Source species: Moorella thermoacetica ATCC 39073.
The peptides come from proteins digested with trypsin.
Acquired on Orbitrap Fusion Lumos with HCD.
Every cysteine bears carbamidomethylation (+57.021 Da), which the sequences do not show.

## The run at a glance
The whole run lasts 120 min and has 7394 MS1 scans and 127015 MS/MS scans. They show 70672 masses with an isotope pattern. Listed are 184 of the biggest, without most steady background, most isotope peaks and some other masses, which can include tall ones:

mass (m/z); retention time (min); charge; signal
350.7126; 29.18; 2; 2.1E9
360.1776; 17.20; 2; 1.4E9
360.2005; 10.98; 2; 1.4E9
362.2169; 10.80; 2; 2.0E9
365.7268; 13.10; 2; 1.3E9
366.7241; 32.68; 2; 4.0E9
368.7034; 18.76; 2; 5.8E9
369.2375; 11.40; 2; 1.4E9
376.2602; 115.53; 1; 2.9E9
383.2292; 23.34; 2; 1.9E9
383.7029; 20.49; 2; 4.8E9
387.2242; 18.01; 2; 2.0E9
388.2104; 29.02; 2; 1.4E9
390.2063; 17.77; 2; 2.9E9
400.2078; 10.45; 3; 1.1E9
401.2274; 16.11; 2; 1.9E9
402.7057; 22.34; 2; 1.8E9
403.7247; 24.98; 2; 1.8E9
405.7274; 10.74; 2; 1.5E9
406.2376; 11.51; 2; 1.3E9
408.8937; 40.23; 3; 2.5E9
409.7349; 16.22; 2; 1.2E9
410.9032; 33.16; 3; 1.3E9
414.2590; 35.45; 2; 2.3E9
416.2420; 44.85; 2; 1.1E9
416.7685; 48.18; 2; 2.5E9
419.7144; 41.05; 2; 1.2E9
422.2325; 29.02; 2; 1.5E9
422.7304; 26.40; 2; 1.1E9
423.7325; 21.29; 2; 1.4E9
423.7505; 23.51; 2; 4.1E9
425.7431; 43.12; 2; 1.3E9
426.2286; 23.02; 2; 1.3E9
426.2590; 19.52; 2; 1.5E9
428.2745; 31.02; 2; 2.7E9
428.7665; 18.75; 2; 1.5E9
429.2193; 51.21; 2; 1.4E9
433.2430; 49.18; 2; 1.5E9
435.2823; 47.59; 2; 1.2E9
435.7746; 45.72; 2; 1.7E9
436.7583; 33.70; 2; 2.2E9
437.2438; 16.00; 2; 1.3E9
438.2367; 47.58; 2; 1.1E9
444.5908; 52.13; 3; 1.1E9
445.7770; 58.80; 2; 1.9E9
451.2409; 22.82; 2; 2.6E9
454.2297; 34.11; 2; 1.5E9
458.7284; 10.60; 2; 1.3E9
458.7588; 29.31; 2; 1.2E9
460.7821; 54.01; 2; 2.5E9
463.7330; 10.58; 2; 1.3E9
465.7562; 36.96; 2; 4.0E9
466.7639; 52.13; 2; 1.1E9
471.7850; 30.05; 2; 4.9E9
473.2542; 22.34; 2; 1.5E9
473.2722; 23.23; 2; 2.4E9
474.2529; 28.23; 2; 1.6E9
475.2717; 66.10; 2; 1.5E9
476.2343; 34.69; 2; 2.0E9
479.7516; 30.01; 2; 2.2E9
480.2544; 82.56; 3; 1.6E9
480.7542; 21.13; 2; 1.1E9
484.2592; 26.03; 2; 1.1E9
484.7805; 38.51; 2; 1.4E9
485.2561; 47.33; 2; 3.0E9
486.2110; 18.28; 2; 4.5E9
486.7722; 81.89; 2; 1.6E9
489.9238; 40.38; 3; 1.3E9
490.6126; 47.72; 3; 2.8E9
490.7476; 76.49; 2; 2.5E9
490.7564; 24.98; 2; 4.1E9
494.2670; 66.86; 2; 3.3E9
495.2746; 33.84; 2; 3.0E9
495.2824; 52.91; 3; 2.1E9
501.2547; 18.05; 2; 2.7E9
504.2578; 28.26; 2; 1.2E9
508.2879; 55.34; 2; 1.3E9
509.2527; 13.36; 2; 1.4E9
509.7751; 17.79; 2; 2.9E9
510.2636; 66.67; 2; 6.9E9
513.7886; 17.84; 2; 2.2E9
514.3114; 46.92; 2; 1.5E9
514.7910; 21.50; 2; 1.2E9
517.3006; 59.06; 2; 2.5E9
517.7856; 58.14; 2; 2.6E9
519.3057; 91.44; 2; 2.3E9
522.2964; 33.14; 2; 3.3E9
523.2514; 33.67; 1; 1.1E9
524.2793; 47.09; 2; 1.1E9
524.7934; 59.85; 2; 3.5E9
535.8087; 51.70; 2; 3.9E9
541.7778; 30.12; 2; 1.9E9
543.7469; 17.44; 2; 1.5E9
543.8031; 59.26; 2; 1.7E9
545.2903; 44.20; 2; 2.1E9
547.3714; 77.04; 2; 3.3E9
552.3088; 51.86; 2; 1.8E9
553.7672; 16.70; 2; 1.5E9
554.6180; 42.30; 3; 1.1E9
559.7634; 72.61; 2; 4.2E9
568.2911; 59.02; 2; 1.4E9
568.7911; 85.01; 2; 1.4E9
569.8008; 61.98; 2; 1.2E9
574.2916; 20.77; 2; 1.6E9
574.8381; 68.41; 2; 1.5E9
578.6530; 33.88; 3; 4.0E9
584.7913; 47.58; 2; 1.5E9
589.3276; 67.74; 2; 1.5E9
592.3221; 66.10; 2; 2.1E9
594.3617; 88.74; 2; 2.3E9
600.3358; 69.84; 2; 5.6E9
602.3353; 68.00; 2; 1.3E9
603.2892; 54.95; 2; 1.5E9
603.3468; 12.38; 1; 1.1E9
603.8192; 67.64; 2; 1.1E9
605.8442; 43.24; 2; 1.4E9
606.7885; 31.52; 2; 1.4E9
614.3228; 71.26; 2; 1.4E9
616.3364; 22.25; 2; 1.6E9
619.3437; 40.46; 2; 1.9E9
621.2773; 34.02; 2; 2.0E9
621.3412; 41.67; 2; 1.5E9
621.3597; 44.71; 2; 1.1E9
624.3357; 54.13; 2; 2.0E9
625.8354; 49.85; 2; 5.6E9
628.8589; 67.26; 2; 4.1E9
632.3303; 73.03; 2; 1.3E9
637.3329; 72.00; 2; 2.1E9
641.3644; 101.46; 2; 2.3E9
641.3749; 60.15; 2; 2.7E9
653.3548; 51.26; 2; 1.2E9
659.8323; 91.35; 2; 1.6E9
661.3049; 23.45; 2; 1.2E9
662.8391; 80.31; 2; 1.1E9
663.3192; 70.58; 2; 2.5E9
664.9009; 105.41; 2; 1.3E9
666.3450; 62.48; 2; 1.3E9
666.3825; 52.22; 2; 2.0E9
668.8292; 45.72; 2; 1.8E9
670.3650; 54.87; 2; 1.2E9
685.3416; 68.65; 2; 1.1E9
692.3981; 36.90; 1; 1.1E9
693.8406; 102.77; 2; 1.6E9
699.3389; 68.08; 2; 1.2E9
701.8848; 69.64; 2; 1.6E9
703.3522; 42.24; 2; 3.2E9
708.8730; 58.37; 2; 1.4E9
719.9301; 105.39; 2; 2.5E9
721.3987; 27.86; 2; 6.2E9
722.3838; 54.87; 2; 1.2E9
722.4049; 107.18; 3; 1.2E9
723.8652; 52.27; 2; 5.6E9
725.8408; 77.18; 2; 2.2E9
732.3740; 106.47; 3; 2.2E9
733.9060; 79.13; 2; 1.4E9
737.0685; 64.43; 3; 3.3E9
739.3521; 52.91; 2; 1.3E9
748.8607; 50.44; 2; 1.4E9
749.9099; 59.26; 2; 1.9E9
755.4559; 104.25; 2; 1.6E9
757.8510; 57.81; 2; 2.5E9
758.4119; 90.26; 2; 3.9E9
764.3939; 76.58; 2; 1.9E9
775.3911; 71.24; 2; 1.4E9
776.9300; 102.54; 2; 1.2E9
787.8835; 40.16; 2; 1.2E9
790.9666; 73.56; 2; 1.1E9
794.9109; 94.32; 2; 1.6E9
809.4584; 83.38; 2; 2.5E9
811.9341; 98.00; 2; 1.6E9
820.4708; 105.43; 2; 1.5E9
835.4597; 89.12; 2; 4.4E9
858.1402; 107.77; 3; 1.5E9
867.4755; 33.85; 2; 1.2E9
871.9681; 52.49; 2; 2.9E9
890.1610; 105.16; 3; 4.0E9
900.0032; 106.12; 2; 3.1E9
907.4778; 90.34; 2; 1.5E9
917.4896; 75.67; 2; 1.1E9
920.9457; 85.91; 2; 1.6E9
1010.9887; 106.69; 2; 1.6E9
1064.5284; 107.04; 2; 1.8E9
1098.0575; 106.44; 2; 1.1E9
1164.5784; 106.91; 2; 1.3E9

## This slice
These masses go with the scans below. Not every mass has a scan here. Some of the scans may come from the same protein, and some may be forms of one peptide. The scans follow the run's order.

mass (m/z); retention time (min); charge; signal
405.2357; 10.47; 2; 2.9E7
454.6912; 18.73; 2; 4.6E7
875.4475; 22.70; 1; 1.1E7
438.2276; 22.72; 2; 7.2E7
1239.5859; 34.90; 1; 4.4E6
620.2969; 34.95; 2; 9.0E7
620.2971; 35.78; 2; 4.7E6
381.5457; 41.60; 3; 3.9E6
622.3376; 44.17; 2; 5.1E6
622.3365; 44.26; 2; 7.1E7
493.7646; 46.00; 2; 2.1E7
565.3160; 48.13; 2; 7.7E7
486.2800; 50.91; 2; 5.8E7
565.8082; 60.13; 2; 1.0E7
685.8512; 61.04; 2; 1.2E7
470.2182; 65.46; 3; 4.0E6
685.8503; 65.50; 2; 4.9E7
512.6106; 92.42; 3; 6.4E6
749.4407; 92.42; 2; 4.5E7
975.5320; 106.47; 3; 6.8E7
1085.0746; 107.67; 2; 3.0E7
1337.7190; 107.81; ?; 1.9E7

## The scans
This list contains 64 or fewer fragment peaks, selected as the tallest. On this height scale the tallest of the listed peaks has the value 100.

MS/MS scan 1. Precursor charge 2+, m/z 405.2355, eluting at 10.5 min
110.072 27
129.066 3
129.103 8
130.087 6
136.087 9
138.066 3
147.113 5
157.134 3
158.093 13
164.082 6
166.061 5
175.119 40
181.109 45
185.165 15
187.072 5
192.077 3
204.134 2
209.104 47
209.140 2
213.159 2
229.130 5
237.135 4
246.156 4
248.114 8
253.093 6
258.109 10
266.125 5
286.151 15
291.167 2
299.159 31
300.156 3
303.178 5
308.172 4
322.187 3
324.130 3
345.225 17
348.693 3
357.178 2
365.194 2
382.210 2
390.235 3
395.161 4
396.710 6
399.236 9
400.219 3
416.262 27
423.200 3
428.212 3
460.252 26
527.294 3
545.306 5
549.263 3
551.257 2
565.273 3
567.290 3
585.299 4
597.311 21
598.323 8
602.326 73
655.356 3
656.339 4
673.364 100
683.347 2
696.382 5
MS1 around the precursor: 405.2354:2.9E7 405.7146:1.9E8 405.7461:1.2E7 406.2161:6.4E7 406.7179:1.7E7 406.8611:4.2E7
Call: IVHDAVR, highly likely
Ion assignments: y(1)+ at 175.119, y(5)++ at 299.159, immonium H at 110.072, y(4)+ at 460.252, y(5)+ at 597.311, y(3)+ at 345.225, a(2)+ at 185.165, y(1)-NH3+ at 158.093, y(6)+ at 696.382, internal VHDA at 423.200, internal HDA at 324.130, y(6)++ at 348.693, b(2)+ at 213.159

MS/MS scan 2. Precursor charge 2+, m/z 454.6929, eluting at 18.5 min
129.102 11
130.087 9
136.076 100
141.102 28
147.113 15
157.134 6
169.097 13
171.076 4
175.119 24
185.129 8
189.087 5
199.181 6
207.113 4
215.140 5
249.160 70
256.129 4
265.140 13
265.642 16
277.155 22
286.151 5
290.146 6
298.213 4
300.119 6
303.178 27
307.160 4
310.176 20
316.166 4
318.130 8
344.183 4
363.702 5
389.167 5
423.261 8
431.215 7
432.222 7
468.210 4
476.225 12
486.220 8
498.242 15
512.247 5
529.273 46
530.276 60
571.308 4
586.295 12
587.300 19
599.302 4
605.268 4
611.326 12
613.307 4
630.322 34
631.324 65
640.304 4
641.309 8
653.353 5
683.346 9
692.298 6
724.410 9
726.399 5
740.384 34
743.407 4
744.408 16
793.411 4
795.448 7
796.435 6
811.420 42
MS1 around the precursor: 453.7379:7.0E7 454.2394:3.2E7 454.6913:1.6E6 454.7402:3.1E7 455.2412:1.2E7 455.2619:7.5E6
Call: ESSEWDR, highly likely
Ion assignments: y(1)+ at 175.119, y(3)+ at 476.225, y(5)+ at 692.298, y(2)+ at 290.146, a(2)+ at 189.087, y(4)+ at 605.268
Looks chimeric with: YLTPEQR [z=2] - b(2)+ at 277.155, y(2)+ at 303.178, y(3)+ at 432.222, y(4)+ at 529.273, y(5)+ at 630.322, y(6)+ at 743.407

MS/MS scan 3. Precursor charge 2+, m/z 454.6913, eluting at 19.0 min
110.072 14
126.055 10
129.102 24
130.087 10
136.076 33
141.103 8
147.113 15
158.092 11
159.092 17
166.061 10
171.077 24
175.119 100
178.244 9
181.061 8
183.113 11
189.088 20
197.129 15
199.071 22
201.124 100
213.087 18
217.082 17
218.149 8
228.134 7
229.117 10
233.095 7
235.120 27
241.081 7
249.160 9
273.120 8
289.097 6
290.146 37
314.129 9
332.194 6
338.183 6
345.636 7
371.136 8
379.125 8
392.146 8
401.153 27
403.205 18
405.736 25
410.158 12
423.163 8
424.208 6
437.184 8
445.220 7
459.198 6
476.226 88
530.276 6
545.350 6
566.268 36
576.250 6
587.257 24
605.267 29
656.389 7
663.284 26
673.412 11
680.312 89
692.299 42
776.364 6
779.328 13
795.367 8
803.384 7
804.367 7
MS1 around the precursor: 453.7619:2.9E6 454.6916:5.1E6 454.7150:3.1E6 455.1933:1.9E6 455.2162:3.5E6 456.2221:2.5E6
The same precursor as scan 2 and at about the same time. Shared peaks include scan 2's y(1)+, y(2)+, y(3)+, y(4)+ and y(5)+.
Call: ESSEWDR, almost certain
Ion assignments: y(1)+ at 175.119, y(3)+ at 476.226, y(5)+ at 692.299, y(2)+ at 290.146, y(4)+ at 605.267, y(4)-H2O+ at 587.257, b(2)-H2O+ at 199.071, a(2)+ at 189.088, b(2)+ at 217.082, immonium W at 159.092, y(6)+ at 779.328, y(1)-NH3+ at 158.092, y(2)-NH3+ at 273.120, y(3)-NH3+ at 459.198

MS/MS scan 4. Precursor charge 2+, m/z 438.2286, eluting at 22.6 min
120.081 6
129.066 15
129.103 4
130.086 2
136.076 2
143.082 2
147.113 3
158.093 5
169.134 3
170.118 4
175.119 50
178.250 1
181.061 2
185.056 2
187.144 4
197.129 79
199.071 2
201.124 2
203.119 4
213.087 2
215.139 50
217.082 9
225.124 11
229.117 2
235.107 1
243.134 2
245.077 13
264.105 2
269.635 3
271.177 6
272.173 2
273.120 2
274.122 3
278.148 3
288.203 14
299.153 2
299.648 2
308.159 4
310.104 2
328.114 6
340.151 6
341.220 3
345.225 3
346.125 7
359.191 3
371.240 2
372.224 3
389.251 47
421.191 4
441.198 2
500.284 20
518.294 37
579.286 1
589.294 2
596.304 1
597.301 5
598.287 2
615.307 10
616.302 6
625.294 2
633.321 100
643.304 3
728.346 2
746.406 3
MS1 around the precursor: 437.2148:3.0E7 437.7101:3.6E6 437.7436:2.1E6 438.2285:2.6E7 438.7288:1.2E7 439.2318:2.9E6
Call: EIDETIR, almost certain
Ion assignments: y(5)+ at 633.321, a(2)+ at 215.139, y(1)+ at 175.119, y(3)+ at 389.251, y(4)+ at 518.294, y(4)-H2O+ at 500.284, y(2)+ at 288.203, internal DE at 245.077, b(2)-H2O+ at 225.124, y(5)-H2O+ at 615.307, internal DE-CO at 217.082, internal DET at 346.125, b(3)-H2O+ at 340.151, internal DET-H2O at 328.114, y(2)-NH3+ at 271.177, y(1)-NH3+ at 158.093, y(5)-H2O++ at 308.159, y(6)+ at 746.406, y(3)-NH3+ at 372.224, internal ID at 229.117, y(3)-H2O+ at 371.240, internal ID-CO at 201.124, b(2)+ at 243.134

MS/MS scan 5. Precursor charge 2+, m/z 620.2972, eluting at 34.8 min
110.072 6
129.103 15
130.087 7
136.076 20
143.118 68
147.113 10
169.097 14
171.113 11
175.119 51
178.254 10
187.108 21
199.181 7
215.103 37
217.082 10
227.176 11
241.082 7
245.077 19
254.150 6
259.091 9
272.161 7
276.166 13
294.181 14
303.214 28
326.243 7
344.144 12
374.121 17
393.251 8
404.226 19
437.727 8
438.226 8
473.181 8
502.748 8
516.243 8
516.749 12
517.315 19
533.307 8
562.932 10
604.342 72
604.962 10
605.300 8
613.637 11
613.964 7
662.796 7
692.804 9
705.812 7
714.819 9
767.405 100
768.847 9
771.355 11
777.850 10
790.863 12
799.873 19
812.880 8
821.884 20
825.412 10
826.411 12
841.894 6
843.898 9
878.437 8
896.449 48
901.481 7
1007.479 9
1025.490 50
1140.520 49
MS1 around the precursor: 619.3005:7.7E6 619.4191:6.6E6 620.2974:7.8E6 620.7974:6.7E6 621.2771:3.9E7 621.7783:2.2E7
Call: VDEEYSLQTR, almost certain
Ion assignments: y(6)+ at 767.405, y(5)+ at 604.342, y(1)+ at 175.119, y(8)+ at 1025.490, y(9)+ at 1140.520, y(7)+ at 896.449, b(2)+ at 215.103, a(2)+ at 187.108, immonium Y at 136.076, internal DE at 245.077, y(3)+ at 404.226, y(4)+ at 517.315, internal DEE at 374.121, y(2)+ at 276.166, b(3)+ at 344.144, internal DE-CO at 217.082, y(8)-H2O+ at 1007.479, internal EE at 259.091, y(7)-H2O+ at 878.437, internal EE-H2O at 241.082

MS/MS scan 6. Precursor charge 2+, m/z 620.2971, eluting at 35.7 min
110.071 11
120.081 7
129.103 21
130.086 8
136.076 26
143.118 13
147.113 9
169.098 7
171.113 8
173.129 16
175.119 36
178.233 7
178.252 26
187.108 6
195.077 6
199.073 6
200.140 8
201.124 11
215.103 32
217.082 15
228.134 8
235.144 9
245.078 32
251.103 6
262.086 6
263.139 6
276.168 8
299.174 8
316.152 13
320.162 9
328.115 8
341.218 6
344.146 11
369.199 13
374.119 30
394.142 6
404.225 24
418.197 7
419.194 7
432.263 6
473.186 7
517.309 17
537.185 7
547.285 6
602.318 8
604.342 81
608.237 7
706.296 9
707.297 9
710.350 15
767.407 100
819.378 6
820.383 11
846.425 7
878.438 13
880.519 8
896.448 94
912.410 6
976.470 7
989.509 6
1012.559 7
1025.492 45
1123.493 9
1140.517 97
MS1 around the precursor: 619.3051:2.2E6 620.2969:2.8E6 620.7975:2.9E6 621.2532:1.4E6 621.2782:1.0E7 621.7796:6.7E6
The same precursor as scan 5. Recurring here: scan 5's y(2)+, y(3)+, y(4)+, y(5)+, y(6)+, y(7)+, y(8)+ and y(9)+.
Call: VDEEYSLQTR, almost certain
Ion assignments: y(6)+ at 767.407, y(9)+ at 1140.517, y(7)+ at 896.448, y(5)+ at 604.342, y(8)+ at 1025.492, y(1)+ at 175.119, internal DE at 245.078, b(2)+ at 215.103, internal DEE at 374.119, immonium Y at 136.076, y(3)+ at 404.225, y(4)+ at 517.309, internal SL-CO at 173.129, internal DE-CO at 217.082, y(7)-H2O+ at 878.438, a(3)+ at 316.152, internal SL at 201.124, b(3)+ at 344.146, y(9)-NH3+ at 1123.493, y(2)+ at 276.168, b(4)+ at 473.186, internal DEEY at 537.185, internal YS at 251.103, a(2)+ at 187.108

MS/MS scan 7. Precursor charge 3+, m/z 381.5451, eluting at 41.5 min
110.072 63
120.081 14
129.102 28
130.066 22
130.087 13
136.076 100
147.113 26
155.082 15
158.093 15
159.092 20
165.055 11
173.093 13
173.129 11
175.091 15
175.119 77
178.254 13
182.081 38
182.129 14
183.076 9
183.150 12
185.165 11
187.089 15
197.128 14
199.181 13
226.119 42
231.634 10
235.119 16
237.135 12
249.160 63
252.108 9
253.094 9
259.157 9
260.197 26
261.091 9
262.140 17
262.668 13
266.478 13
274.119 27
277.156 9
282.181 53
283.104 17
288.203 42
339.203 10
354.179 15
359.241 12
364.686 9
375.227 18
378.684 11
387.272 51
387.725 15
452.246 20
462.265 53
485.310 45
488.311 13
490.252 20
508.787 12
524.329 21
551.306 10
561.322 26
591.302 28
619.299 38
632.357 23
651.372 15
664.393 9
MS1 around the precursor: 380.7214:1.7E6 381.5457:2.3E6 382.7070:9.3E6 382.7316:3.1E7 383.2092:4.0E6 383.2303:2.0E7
Call: RFWEHVLR, almost certain
Ion assignments: y(1)+ at 175.119, immonium H at 110.072, a(3)+ at 462.265, y(3)+ at 387.272, y(2)+ at 288.203, b(4)+ at 619.299, a(4)+ at 591.302, y(4)+ at 524.329, immonium W at 159.092, b(3)+ at 490.252, y(1)-NH3+ at 158.093, immonium F at 120.081, y(4)++ at 262.668, b(5)++ at 378.684

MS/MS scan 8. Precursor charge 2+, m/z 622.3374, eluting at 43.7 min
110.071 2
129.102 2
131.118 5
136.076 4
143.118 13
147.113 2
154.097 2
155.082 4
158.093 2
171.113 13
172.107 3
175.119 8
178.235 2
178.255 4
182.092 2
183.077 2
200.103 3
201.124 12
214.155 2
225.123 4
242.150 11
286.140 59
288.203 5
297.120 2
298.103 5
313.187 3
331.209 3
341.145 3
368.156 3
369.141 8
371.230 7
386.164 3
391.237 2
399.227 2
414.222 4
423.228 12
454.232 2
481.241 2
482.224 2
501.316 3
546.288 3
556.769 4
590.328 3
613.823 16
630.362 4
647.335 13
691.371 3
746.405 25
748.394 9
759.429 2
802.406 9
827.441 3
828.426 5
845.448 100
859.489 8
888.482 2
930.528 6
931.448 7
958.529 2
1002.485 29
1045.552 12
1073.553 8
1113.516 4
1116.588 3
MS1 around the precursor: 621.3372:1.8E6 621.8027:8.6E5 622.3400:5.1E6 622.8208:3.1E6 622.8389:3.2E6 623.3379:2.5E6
Call: AVDIPGTSSQLR, almost certain
Ion assignments: y(8)+ at 845.448, b(3)+ at 286.140, parent-NH3++ at 613.823, b(2)+ at 171.113, a(2)+ at 143.118, y(8)++ at 423.228, internal QL at 242.150, y(7)+ at 748.394, y(1)+ at 175.119, y(10)+ at 1073.553, a(4)+ at 371.230, y(2)+ at 288.203, y(8)-H2O++ at 414.222, internal PG at 155.082, y(8)-H2O+ at 827.441, y(5)+ at 590.328, y(6)+ at 691.371, y(9)+ at 958.529, y(1)-NH3+ at 158.093, b(4)+ at 399.227, internal QL-CO at 214.155
Looks chimeric with: QADAIVTEEIR [z=2] - b(2)+ at 200.103, b(4)+ at 386.164, y(4)+ at 546.288, y(5)+ at 647.335, y(6)+ at 746.405, y(7)+ at 859.489, y(8)+ at 930.528, y(9)+ at 1045.552, y(10)+ at 1116.588

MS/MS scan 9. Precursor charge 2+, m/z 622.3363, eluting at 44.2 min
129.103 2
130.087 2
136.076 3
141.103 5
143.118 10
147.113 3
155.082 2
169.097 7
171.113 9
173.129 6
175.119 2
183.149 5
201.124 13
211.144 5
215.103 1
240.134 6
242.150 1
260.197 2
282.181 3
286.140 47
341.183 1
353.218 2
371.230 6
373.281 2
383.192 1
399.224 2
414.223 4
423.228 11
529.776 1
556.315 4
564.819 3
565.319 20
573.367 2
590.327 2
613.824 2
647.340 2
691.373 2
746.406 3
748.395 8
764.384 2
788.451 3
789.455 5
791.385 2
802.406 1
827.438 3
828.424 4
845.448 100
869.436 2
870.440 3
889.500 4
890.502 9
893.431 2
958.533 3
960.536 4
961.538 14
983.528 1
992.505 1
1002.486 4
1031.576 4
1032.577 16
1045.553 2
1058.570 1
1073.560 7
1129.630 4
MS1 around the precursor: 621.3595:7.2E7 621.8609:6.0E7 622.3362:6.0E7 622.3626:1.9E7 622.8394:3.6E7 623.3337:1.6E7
The same precursor as scan 8 and at about the same time. Shared peaks include scan 8's y(1)+, y(5)+, y(6)+, y(7)+, y(8)+, y(8)++, y(9)+ and y(10)+.
Call: AVDIPGTSSQLR, almost certain
Ion assignments: y(8)+ at 845.448, b(3)+ at 286.140, y(8)++ at 423.228, a(2)+ at 143.118, b(2)+ at 171.113, y(7)+ at 748.395, y(10)+ at 1073.560, a(4)+ at 371.230, y(8)-H2O++ at 414.223, y(9)+ at 958.533, y(8)-H2O+ at 827.438, y(1)+ at 175.119, y(6)+ at 691.373, y(5)+ at 590.327, internal PG at 155.082, parent-NH3++ at 613.824, b(4)+ at 399.224, internal VD at 215.103, internal QL at 242.150, internal DIPG at 383.192
Looks chimeric with: LPAATSQAELLK [z=2] - y(1)+ at 147.113, b(2)+ at 211.144, y(2)+ at 260.197, b(3)+ at 282.181, b(4)+ at 353.218, y(3)+ at 373.281, y(7)+ at 788.451, b(9)+ at 869.436, y(8)+ at 889.500, y(9)+ at 960.536, y(10)+ at 1031.576

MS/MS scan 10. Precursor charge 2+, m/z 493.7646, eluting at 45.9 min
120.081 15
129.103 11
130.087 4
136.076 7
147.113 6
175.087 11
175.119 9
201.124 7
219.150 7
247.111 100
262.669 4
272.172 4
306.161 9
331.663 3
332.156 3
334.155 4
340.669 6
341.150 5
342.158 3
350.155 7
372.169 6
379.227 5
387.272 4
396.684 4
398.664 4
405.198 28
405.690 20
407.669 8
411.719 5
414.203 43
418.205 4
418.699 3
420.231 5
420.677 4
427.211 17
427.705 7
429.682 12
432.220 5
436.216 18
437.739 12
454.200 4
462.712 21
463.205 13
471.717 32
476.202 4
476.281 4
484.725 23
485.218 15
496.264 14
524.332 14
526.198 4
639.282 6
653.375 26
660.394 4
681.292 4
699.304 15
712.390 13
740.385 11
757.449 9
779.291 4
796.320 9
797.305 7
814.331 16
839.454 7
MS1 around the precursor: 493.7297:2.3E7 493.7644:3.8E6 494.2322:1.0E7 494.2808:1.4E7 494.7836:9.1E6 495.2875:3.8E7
Against scan 7, the neutral mass is about 156.10 Da lighter. Recurring here: scan 7's y(1)+, y(3)+, y(4)+ and y(4)++. Shifted by that mass: scan 7's b(3)+ to 334.155 (b(2)+ here).
Call: FWEHVLR, almost certain
Ion assignments: y(5)+ at 653.375, immonium F at 120.081, y(4)+ at 524.332, y(1)+ at 175.119, a(2)+ at 306.161, y(6)+ at 839.454, y(6)-NH3++ at 411.719, y(6)++ at 420.231, y(3)+ at 387.272, b(2)+ at 334.155, y(4)++ at 262.669

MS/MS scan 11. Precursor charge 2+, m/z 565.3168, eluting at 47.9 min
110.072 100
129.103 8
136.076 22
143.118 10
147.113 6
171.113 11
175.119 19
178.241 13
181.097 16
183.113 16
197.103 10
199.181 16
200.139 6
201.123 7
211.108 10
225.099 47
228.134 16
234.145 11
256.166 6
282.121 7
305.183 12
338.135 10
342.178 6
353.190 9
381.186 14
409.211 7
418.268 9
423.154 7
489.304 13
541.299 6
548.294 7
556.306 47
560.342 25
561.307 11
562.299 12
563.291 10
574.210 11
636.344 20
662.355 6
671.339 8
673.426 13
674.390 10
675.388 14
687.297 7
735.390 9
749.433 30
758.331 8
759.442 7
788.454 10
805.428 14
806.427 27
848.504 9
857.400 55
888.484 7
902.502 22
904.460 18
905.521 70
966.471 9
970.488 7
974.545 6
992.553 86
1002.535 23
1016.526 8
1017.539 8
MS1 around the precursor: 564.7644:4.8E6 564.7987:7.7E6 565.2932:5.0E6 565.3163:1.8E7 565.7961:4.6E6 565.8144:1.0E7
Call: LNNDLAALASK, almost certain
Ion assignments: parent-H2O++ at 556.306, y(6)+ at 560.342, y(9)+ at 902.502, b(2)+ at 228.134, y(5)+ at 489.304, y(7)+ at 673.426, y(3)+ at 305.183, y(2)+ at 234.145, b(2)-NH3+ at 211.108, y(8)+ at 788.454, y(4)+ at 418.268, y(1)-H2O+ at 129.103, b(3)+ at 342.178, y(1)+ at 147.113, internal LAA at 256.166, a(2)+ at 200.139
Looks chimeric with: HSGVISLFNR [z=2] - y(1)+ at 175.119, b(2)+ at 225.099, b(3)+ at 282.121, b(4)+ at 381.186, y(5)+ at 636.344, y(6)+ at 749.433, y(7)+ at 848.504, y(8)+ at 905.521, y(9)+ at 992.553

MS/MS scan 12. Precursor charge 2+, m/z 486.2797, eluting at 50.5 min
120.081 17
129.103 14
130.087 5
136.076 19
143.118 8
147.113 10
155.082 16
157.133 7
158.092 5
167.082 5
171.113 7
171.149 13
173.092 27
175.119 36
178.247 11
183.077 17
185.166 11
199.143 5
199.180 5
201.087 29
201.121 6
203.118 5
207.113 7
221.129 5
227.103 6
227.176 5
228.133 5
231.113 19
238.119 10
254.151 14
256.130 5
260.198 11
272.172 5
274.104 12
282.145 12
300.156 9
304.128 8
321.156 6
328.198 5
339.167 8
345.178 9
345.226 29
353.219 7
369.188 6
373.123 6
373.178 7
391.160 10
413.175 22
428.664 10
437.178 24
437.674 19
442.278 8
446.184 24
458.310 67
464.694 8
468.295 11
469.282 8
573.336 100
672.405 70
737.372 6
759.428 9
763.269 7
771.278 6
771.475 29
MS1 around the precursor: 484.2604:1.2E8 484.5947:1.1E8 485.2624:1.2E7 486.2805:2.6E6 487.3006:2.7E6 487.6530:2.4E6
Call: EAVVDIGIR, almost certain
Ion assignments: y(5)+ at 573.336, y(6)+ at 672.405, y(4)+ at 458.310, y(1)+ at 175.119, y(7)+ at 771.475, y(3)+ at 345.226, b(2)+ at 201.087, a(2)+ at 173.092, b(2)-H2O+ at 183.077, internal VV-CO at 171.149, b(3)-H2O+ at 282.145, b(3)+ at 300.156, internal AV-CO at 143.118, internal AV at 171.113, y(1)-NH3+ at 158.092, internal VV at 199.143, y(3)-NH3+ at 328.198

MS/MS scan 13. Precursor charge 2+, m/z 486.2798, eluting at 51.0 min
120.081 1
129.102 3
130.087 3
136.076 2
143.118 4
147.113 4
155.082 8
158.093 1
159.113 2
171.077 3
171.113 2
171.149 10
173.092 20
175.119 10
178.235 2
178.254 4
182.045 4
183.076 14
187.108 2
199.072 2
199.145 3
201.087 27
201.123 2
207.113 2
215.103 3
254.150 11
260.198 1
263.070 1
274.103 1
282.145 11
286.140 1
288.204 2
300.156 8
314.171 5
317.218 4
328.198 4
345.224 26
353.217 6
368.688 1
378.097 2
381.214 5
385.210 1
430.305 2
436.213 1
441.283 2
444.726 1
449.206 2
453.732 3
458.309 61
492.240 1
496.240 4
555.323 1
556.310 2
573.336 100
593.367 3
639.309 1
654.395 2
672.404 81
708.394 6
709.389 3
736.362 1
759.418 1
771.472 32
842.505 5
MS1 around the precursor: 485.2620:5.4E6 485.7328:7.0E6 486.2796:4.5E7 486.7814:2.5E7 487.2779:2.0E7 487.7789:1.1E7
Same precursor as scan 12 and at about the same time. The peaks in common include scan 12's b(2)+, b(3)+, y(1)+, y(3)+, y(4)+, y(5)+, y(6)+ and y(7)+.
Call: EAVVDIGIR, almost certain
Ion assignments: y(5)+ at 573.336, y(6)+ at 672.404, y(4)+ at 458.309, y(7)+ at 771.472, b(2)+ at 201.087, y(3)+ at 345.224, a(2)+ at 173.092, b(2)-H2O+ at 183.076, b(3)-H2O+ at 282.145, internal VV-CO at 171.149, y(1)+ at 175.119, b(3)+ at 300.156, internal VVD at 314.171, y(8)+ at 842.505, b(4)-H2O+ at 381.214, b(5)-H2O+ at 496.240, y(3)-NH3+ at 328.198, internal AV-CO at 143.118, internal VV at 199.145, internal VD at 215.103, y(2)+ at 288.204, y(5)-NH3+ at 556.310, y(4)-NH3+ at 441.283, internal AV at 171.113, internal VD-CO at 187.108, y(6)-H2O+ at 654.395, internal DIG at 286.140, internal AVVD at 385.210, y(5)-H2O+ at 555.323, y(1)-NH3+ at 158.093
Looks chimeric with: DM(ox)DYLGIK [z=2] - y(1)+ at 147.113, y(2)+ at 260.198, b(2)+ at 263.070, y(3)+ at 317.218, b(3)+ at 378.097, y(4)+ at 430.305, y(5)+ at 593.367, y(6)+ at 708.394

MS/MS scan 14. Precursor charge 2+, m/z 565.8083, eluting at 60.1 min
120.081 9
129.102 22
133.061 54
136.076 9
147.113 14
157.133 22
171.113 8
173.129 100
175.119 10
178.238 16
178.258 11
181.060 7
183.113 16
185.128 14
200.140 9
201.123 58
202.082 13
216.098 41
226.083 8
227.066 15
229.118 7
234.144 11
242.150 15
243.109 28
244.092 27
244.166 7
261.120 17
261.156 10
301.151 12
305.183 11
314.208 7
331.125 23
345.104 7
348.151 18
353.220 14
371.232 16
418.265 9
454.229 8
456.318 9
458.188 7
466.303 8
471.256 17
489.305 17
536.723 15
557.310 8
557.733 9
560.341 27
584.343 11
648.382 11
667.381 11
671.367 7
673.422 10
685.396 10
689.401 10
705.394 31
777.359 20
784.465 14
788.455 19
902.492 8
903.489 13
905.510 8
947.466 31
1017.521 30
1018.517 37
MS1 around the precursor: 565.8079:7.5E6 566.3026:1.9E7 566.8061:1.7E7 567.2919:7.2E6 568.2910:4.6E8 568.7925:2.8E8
Compared with scan 11, the neutral mass is about 0.98 Da heavier. Recurring here: scan 11's y(2)+, y(3)+, y(4)+, y(5)+, y(6)+, y(7)+, y(8)+ and y(9)+. Moved by the same mass: that scan's b(2)+ to 229.118.
Call: LN(deam)NDLAALASK, almost certain
Ion assignments: a(2)+ at 201.123, y(10)+ M+1 at 1018.517, y(10)+ at 1017.521, y(6)+ at 560.341, y(1)-H2O+ at 129.102, y(8)+ at 788.455, y(5)+ at 489.305, y(1)+ at 147.113, y(2)+ at 234.144, y(3)+ at 305.183, y(7)+ at 673.422, y(4)+ at 418.265, y(9)+ at 902.492, b(2)+ at 229.118, b(4)+ at 458.188, internal N(deam)ND at 345.104

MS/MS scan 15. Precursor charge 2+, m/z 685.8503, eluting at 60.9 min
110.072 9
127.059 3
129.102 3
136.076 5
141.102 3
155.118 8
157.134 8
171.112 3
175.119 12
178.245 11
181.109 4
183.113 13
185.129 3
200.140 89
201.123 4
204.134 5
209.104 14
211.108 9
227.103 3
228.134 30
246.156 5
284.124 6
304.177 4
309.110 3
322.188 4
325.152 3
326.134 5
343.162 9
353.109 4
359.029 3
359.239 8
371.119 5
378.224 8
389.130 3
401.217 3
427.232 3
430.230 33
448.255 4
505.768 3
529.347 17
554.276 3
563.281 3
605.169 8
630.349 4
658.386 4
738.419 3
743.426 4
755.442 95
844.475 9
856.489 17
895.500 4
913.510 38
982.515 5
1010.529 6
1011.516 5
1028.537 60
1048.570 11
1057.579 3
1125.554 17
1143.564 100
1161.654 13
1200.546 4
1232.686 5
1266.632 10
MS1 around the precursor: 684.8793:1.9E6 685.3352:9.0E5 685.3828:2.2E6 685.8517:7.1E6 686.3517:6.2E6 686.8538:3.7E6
Call: NLDDGTPEGLLAR, almost certain
Ion assignments: y(11)+ at 1143.564, y(7)+ at 755.442, a(2)+ at 200.140, y(10)+ at 1028.537, y(9)+ at 913.510, b(2)+ at 228.134, y(5)+ at 529.347, y(8)+ at 856.489, y(1)+ at 175.119, b(2)-NH3+ at 211.108, b(3)+ at 343.162, y(7)++ at 378.224, y(3)+ at 359.239, internal PEG at 284.124, y(10)-H2O+ at 1010.529, b(3)-NH3+ at 326.134, y(2)+ at 246.156, y(10)-NH3+ at 1011.516, y(9)-H2O++ at 448.255, y(6)+ at 658.386, y(9)-H2O+ at 895.500, internal PE at 227.103, y(11)-H2O++ at 563.281, internal DDGT at 389.130, y(7)-NH3+ at 738.419, internal GL at 171.112, y(10)-H2O++ at 505.768, b(3)-H2O+ at 325.152
Looks chimeric with: ALQNVTLSIPEGK [z=2] - b(2)+ at 185.129, y(2)+ at 204.134, b(4)+ at 427.232, y(4)+ at 430.230, y(6)+ at 630.349, y(7)+ at 743.426, y(8)+ at 844.475

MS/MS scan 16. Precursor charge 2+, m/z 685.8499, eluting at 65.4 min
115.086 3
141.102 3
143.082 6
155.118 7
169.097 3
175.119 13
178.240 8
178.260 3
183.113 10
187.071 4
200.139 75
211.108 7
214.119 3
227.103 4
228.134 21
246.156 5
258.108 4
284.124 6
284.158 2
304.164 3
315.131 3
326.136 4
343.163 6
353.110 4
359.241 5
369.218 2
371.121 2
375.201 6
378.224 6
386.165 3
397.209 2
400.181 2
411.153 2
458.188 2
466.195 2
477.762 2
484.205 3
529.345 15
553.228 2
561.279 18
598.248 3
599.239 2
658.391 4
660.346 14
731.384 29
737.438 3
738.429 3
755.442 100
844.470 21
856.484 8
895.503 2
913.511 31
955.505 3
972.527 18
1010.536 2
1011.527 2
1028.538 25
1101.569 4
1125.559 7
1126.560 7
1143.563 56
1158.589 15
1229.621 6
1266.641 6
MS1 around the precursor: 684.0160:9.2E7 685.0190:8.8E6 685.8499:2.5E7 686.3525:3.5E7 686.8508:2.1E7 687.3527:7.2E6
Same precursor as scan 15, but 5 min later. Shared peaks include scan 15's y(5)+, y(6)+, y(7)+, y(7)++, y(8)+, y(9)+, y(10)+ and y(11)+.
Call: NLDDGTPEGLLAR, almost certain
Ion assignments: y(7)+ at 755.442, a(2)+ at 200.139, y(11)+ at 1143.563, y(9)+ at 913.511, y(10)+ at 1028.538, b(2)+ at 228.134, y(5)+ at 529.345, y(1)+ at 175.119, y(8)+ at 856.484, b(2)-NH3+ at 211.108, y(7)++ at 378.224, internal PEG at 284.124, b(3)+ at 343.163, y(3)+ at 359.241, y(2)+ at 246.156, internal PE at 227.103, internal EG at 187.071, y(6)+ at 658.391, b(3)-NH3+ at 326.136, y(7)-H2O+ at 737.438, b(6)-H2O+ at 598.248, y(9)-H2O+ at 895.503, y(7)-H2O++ at 369.218, b(4)+ at 458.188, y(10)-H2O+ at 1010.536, internal PEGL at 397.209
Looks chimeric with: AAAGEQLAVWAER [z=2] - b(2)+ at 143.082, b(3)+ at 214.119, y(2)+ at 304.164, y(3)+ at 375.201, b(5)+ at 400.181, y(4)+ at 561.279, y(5)+ at 660.346, y(6)+ at 731.384, y(7)+ at 844.470, y(8)+ at 972.527, y(9)+ at 1101.569, y(10)+ at 1158.589, y(11)+ at 1229.621

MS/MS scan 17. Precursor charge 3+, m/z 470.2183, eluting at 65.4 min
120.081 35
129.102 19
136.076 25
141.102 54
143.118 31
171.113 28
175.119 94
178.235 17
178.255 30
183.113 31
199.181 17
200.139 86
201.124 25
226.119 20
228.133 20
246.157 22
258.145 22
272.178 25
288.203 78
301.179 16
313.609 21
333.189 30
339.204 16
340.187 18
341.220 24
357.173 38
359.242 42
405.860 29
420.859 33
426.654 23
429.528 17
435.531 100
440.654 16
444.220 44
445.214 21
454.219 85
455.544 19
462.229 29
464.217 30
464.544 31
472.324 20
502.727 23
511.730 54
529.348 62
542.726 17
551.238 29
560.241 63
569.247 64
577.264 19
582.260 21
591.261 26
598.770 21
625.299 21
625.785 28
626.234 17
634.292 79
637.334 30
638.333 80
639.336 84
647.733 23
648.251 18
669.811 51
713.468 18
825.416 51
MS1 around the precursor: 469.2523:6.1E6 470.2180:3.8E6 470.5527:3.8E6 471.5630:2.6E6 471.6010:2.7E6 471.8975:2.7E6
Compared with scan 15, the neutral mass is about 37.95 Da heavier. The peaks in common include that scan's b(2)+, y(1)+, y(2)+, y(3)+ and y(5)+.
Call: NLDDGTPEGLLAR plus a calcium ion in place of two protons (+37.947 Da), site not determined, highly likely
Ion assignments: y(1)+ at 175.119, a(2)+ at 200.139, y(5)+ at 529.348, y(3)+ at 359.242, parent-NH3+++ at 464.544, parent-H2O+++ at 464.217, y(11)++ at 591.261, y(2)+ at 246.157, y(11)-H2O++ at 582.260, b(2)+ at 228.133, y(4)+ at 472.324

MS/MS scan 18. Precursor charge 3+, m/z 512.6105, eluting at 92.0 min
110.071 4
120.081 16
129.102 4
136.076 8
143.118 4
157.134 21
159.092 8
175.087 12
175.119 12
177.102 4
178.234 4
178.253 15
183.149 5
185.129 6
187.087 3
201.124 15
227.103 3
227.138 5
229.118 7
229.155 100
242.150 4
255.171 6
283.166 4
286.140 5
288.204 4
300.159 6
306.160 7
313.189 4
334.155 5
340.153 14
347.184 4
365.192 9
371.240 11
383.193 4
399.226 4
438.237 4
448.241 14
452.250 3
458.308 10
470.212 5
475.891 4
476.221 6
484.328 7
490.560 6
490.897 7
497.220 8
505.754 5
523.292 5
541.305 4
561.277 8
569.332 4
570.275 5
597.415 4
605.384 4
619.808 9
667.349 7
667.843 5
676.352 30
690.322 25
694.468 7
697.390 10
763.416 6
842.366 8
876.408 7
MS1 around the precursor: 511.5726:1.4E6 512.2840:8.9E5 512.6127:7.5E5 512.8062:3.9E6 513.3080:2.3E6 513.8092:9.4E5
Call: AIIVEDYPLLPVR + a calcium ion in place of two protons (+37.947 Da) (site open), highly likely
Ion assignments: y(11)++ at 676.352, a(2)+ at 157.134, y(1)+ at 175.119, y(3)+ at 371.240, y(10)++ at 619.808, immonium Y at 136.076, y(9)-H2O++ at 561.277, b(7)+ at 842.366, y(6)+ at 694.468, y(4)+ at 484.328, y(11)-H2O++ at 667.349, b(2)+ at 185.129, y(8)++ at 505.754, y(9)++ at 570.275, y(11)-NH3++ at 667.843, y(5)+ at 597.415

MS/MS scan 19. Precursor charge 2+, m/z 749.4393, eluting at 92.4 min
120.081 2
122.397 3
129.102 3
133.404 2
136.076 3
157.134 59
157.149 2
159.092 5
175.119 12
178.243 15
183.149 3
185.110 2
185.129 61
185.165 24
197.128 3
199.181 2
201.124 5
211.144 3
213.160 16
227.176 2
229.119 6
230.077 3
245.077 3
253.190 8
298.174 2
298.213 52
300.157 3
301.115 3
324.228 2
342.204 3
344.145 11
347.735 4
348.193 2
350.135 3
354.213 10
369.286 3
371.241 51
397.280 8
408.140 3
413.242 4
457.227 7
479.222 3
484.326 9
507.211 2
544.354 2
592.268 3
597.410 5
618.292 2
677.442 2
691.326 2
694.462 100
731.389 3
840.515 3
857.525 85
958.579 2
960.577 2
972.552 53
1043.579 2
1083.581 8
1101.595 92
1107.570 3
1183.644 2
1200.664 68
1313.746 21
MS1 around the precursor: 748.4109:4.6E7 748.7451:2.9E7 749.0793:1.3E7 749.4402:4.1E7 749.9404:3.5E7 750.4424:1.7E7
Against scan 18, this peptide measures about 37.95 Da lighter. Recurring here: that scan's b(2)+, y(1)+, y(3)+, y(4)+, y(5)+ and y(6)+.
Call: AIIVEDYPLLPVR, almost certain
Ion assignments: y(6)+ at 694.462, y(9)+ at 1101.595, y(7)+ at 857.525, y(10)+ at 1200.664, b(2)+ at 185.129, a(2)+ at 157.134, y(8)+ at 972.552, b(3)+ at 298.213, y(3)+ at 371.241, internal IV-CO at 185.165, y(11)+ at 1313.746, internal IV at 213.160, y(1)+ at 175.119, internal VED at 344.145, y(3)-NH3+ at 354.213, y(4)+ at 484.326, b(4)+ at 397.280, y(9)-H2O+ at 1083.581, internal IVED at 457.227, internal VE at 229.119, y(5)+ at 597.410, internal VE-CO at 201.124, y(6)++ at 347.735, internal IVE at 342.204, a(4)+ at 369.286, internal PL at 211.144, immonium Y at 136.076, internal EDY at 408.140, internal PL-CO at 183.149, internal ED at 245.077, internal PV at 197.128, internal VEDY at 507.211, internal II at 227.176, y(6)-NH3+ at 677.442, y(10)-NH3+ at 1183.644, internal PLL at 324.228, internal II-CO at 199.181

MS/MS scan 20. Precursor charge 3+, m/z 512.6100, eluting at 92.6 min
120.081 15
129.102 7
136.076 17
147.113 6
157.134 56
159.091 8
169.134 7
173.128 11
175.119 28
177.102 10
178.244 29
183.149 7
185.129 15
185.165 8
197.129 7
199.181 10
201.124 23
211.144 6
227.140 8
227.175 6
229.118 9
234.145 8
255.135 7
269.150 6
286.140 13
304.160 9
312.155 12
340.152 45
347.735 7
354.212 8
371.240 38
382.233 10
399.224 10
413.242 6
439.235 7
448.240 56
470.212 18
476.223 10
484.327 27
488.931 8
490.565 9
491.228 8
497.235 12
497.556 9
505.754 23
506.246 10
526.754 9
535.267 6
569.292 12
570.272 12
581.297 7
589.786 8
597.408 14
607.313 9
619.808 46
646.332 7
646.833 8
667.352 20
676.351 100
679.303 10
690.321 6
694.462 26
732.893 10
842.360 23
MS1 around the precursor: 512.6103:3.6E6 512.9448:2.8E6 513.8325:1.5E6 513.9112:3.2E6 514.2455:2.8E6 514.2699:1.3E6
Same precursor as scan 18. Shared peaks include that scan's y(3)+, y(4)+, y(5)+, y(6)+, y(8)++, y(9)++, y(10)++ and y(11)++.
Call: AIIVEDYPLLPVR, carrying a calcium ion in place of two protons (+37.947 Da) at an undetermined site, highly likely
Ion assignments: y(11)++ at 676.351, a(2)+ at 157.134, y(10)++ at 619.808, y(3)+ at 371.240, y(1)+ at 175.119, y(4)+ at 484.327, y(6)+ at 694.462, y(8)++ at 505.754, internal VE-CO at 201.124, b(7)+ at 842.360, y(11)-H2O++ at 667.352, immonium Y at 136.076, b(2)+ at 185.129, y(5)+ at 597.408, y(9)++ at 570.272, y(8)-NH3++ at 497.235, y(12)++ at 732.893, b(6)+ at 679.303, internal II-CO at 199.181, internal VE at 229.118, y(12)+++ at 488.931, y(3)-NH3+ at 354.212, internal PV at 197.129, internal PV-CO at 169.134, internal PL-CO at 183.149, y(6)++ at 347.735, internal PL at 211.144, internal II at 227.175

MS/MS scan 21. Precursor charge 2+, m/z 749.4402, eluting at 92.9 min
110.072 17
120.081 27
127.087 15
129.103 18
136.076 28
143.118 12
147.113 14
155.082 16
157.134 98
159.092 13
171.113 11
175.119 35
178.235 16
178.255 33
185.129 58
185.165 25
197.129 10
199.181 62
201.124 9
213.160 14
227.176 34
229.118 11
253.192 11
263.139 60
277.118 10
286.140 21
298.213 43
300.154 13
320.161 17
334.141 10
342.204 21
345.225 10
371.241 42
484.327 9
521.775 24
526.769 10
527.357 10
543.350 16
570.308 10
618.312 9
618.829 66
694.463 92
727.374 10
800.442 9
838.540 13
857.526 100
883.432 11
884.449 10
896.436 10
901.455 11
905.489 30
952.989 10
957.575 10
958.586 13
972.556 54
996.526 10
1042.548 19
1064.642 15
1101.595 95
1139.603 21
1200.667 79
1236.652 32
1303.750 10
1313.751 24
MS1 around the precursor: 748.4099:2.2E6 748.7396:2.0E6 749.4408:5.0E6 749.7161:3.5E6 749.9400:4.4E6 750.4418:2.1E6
The same precursor as scan 19. Shared peaks include that scan's y(3)+, y(4)+, y(6)+, y(7)+, y(8)+, y(9)+, y(10)+ and y(11)+.
Call: AIIVEDYPLLPVR, almost certain
Ion assignments: y(7)+ at 857.526, a(2)+ at 157.134, y(9)+ at 1101.595, y(6)+ at 694.463, y(10)+ at 1200.667, internal II-CO at 199.181, b(2)+ at 185.129, y(8)+ at 972.556, b(3)+ at 298.213, y(3)+ at 371.241, y(1)+ at 175.119, internal II at 227.176, immonium Y at 136.076, internal IV-CO at 185.165, y(11)+ at 1313.751, internal IVE at 342.204, internal IV at 213.160, internal VE at 229.118, internal PV at 197.129, internal VE-CO at 201.124, y(4)+ at 484.327

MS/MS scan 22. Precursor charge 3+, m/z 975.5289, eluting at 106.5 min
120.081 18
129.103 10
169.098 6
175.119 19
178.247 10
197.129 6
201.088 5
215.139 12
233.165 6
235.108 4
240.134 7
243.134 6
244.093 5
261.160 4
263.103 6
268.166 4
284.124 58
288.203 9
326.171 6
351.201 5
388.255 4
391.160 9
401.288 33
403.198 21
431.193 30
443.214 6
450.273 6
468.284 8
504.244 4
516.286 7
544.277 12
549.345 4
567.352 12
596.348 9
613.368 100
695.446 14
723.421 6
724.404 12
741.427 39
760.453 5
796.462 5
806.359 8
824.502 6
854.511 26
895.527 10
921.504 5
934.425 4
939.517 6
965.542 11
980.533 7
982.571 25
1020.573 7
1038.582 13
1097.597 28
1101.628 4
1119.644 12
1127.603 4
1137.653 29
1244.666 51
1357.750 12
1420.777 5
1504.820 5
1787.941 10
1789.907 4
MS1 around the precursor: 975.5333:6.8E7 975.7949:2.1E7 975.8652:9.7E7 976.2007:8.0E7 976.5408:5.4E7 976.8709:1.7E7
Call: EIAEKPLGTVVPADFIFDQLQPDLLR, almost certain
Ion assignments: y(5)+ at 613.368, internal PAD at 284.124, y(10)+ at 1244.666, y(6)+ at 741.427, y(3)+ at 401.288, internal PADF at 431.193, b(11)+ at 1137.653, y(9)+ at 1097.597, y(7)+ at 854.511, y(8)+ at 982.571, y(1)+ at 175.119, immonium F at 120.081, b(10)+ at 1038.582, internal PADFI at 544.277, y(6)-NH3+ at 724.404, b(11)-H2O+ at 1119.644, internal PLGTVV at 567.352, y(11)+ at 1357.750, a(2)+ at 215.139, y(8)-NH3+ at 965.542, y(15)+ at 1787.941, y(2)+ at 288.203, internal FDQ at 391.160, internal EKPL at 468.284, b(10)-H2O+ at 1020.573, b(9)+ at 939.517, b(6)-NH3++ at 326.171, internal DF at 263.103, internal PA at 169.098, y(6)-H2O+ at 723.421, internal FI-CO at 233.165, internal VP at 197.129, b(2)+ at 243.134, b(4)+ at 443.214, b(9)-H2O+ at 921.504, internal DQ at 244.093, internal AE at 201.088, b(14)+ at 1420.777, y(12)+ at 1504.820, internal DF-CO at 235.108, internal PLG at 268.166, internal IFDQ at 504.244, internal FI at 261.160

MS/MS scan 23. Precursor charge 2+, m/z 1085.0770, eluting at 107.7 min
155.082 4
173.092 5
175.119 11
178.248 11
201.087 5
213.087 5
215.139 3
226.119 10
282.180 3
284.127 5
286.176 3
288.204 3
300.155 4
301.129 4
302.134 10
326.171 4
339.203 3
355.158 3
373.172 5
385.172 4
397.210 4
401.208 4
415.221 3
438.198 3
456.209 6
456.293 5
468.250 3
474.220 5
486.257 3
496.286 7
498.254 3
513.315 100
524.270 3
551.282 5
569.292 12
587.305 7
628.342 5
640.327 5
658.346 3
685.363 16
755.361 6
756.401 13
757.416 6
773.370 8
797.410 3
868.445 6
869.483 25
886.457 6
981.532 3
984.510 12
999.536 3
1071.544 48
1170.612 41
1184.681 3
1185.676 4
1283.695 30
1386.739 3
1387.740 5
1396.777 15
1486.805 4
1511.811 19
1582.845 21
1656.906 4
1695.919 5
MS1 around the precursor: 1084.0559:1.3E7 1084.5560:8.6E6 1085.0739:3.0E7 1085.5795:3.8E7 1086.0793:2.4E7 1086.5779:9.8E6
Call: ATAETLADLLVSDLAGDGPALR, almost certain
Ion assignments: y(5)+ at 513.315, y(11)+ at 1071.544, y(12)+ at 1170.612, y(13)+ at 1283.695, y(9)+ at 869.483, y(16)+ at 1582.845, y(15)+ at 1511.811, y(7)+ at 685.363, y(14)+ at 1396.777, y(8)+ at 756.401, y(10)+ at 984.510, b(6)-H2O+ at 569.292, y(1)+ at 175.119, b(3)-H2O+ at 226.119, internal TAE at 302.134, b(8)+ at 773.370, y(5)-NH3+ at 496.286, b(6)+ at 587.305, b(5)-H2O+ at 456.209, b(9)-H2O+ at 868.445, b(9)+ at 886.457, b(8)-H2O+ at 755.361, y(4)+ at 456.293, b(2)+ at 173.092, y(6)+ at 628.342, y(17)+ at 1695.919, b(5)+ at 474.220, internal TAE-H2O at 284.127, internal AE at 201.087, b(4)+ at 373.172, b(7)-H2O+ at 640.327, b(2)-H2O+ at 155.082, internal LAD at 300.155, b(7)+ at 658.346, internal TL at 215.139, internal AETL at 415.221, y(2)+ at 288.204, b(4)-H2O+ at 355.158, internal GPAL at 339.203, b(10)+ at 999.536, internal PAL at 282.180, internal TLA at 286.176, b(10)-H2O+ at 981.532

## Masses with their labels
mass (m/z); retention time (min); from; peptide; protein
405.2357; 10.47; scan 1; IVHDAVR; BREX system P-loop protein BrxC (Q2RGB0)
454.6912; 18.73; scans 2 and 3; ESSEWDR; BREX system P-loop protein BrxC (Q2RGB0)
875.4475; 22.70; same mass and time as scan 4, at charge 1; EIDETIR; BREX system P-loop protein BrxC (Q2RGB0)
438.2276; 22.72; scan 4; EIDETIR; BREX system P-loop protein BrxC (Q2RGB0)
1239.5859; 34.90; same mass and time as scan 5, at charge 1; VDEEYSLQTR; BREX system P-loop protein BrxC (Q2RGB0)
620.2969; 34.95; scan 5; VDEEYSLQTR; BREX system P-loop protein BrxC (Q2RGB0)
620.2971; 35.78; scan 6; VDEEYSLQTR; BREX system P-loop protein BrxC (Q2RGB0)
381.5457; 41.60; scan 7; RFWEHVLR; BREX system P-loop protein BrxC (Q2RGB0)
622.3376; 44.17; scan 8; AVDIPGTSSQLR; BREX system P-loop protein BrxC (Q2RGB0)
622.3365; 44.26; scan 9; AVDIPGTSSQLR; BREX system P-loop protein BrxC (Q2RGB0)
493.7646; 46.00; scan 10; FWEHVLR; BREX system P-loop protein BrxC (Q2RGB0)
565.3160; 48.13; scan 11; LNNDLAALASK; BREX system P-loop protein BrxC (Q2RGB0)
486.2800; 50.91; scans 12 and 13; EAVVDIGIR; BREX system P-loop protein BrxC (Q2RGB0)
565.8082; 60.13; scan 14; LN(deam)NDLAALASK; BREX system P-loop protein BrxC (Q2RGB0)
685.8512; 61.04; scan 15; NLDDGTPEGLLAR; BREX system P-loop protein BrxC (Q2RGB0)
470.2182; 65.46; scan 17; NLDDGTPEGLLAR, carrying a calcium ion in place of two protons (+37.947 Da) at an undetermined site; BREX system P-loop protein BrxC (Q2RGB0)
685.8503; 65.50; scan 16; NLDDGTPEGLLAR; BREX system P-loop protein BrxC (Q2RGB0)
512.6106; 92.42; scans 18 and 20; AIIVEDYPLLPVR and a calcium ion in place of two protons (+37.947 Da), position not fixed by the fragments; BREX system P-loop protein BrxC (Q2RGB0)
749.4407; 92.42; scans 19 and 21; AIIVEDYPLLPVR; BREX system P-loop protein BrxC (Q2RGB0)
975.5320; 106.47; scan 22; EIAEKPLGTVVPADFIFDQLQPDLLR; BREX system P-loop protein BrxC (Q2RGB0)
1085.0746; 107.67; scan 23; ATAETLADLLVSDLAGDGPALR; BREX system P-loop protein BrxC (Q2RGB0)
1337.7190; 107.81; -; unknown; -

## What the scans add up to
- Scans 1, 2, 3, 4, 5, 6, 7, 8, 9, 10, 11, 12, 13, 14, 15, 16, 17, 18, 19, 20, 21, 22 and 23: 13 peptides of BREX system P-loop protein BrxC (Moth_2242, Q2RGB0). These scans cover residues 379-391, 393-412, 417-449, 456-475, 490-520, 539-555 and 564-574 of its 1148 residues.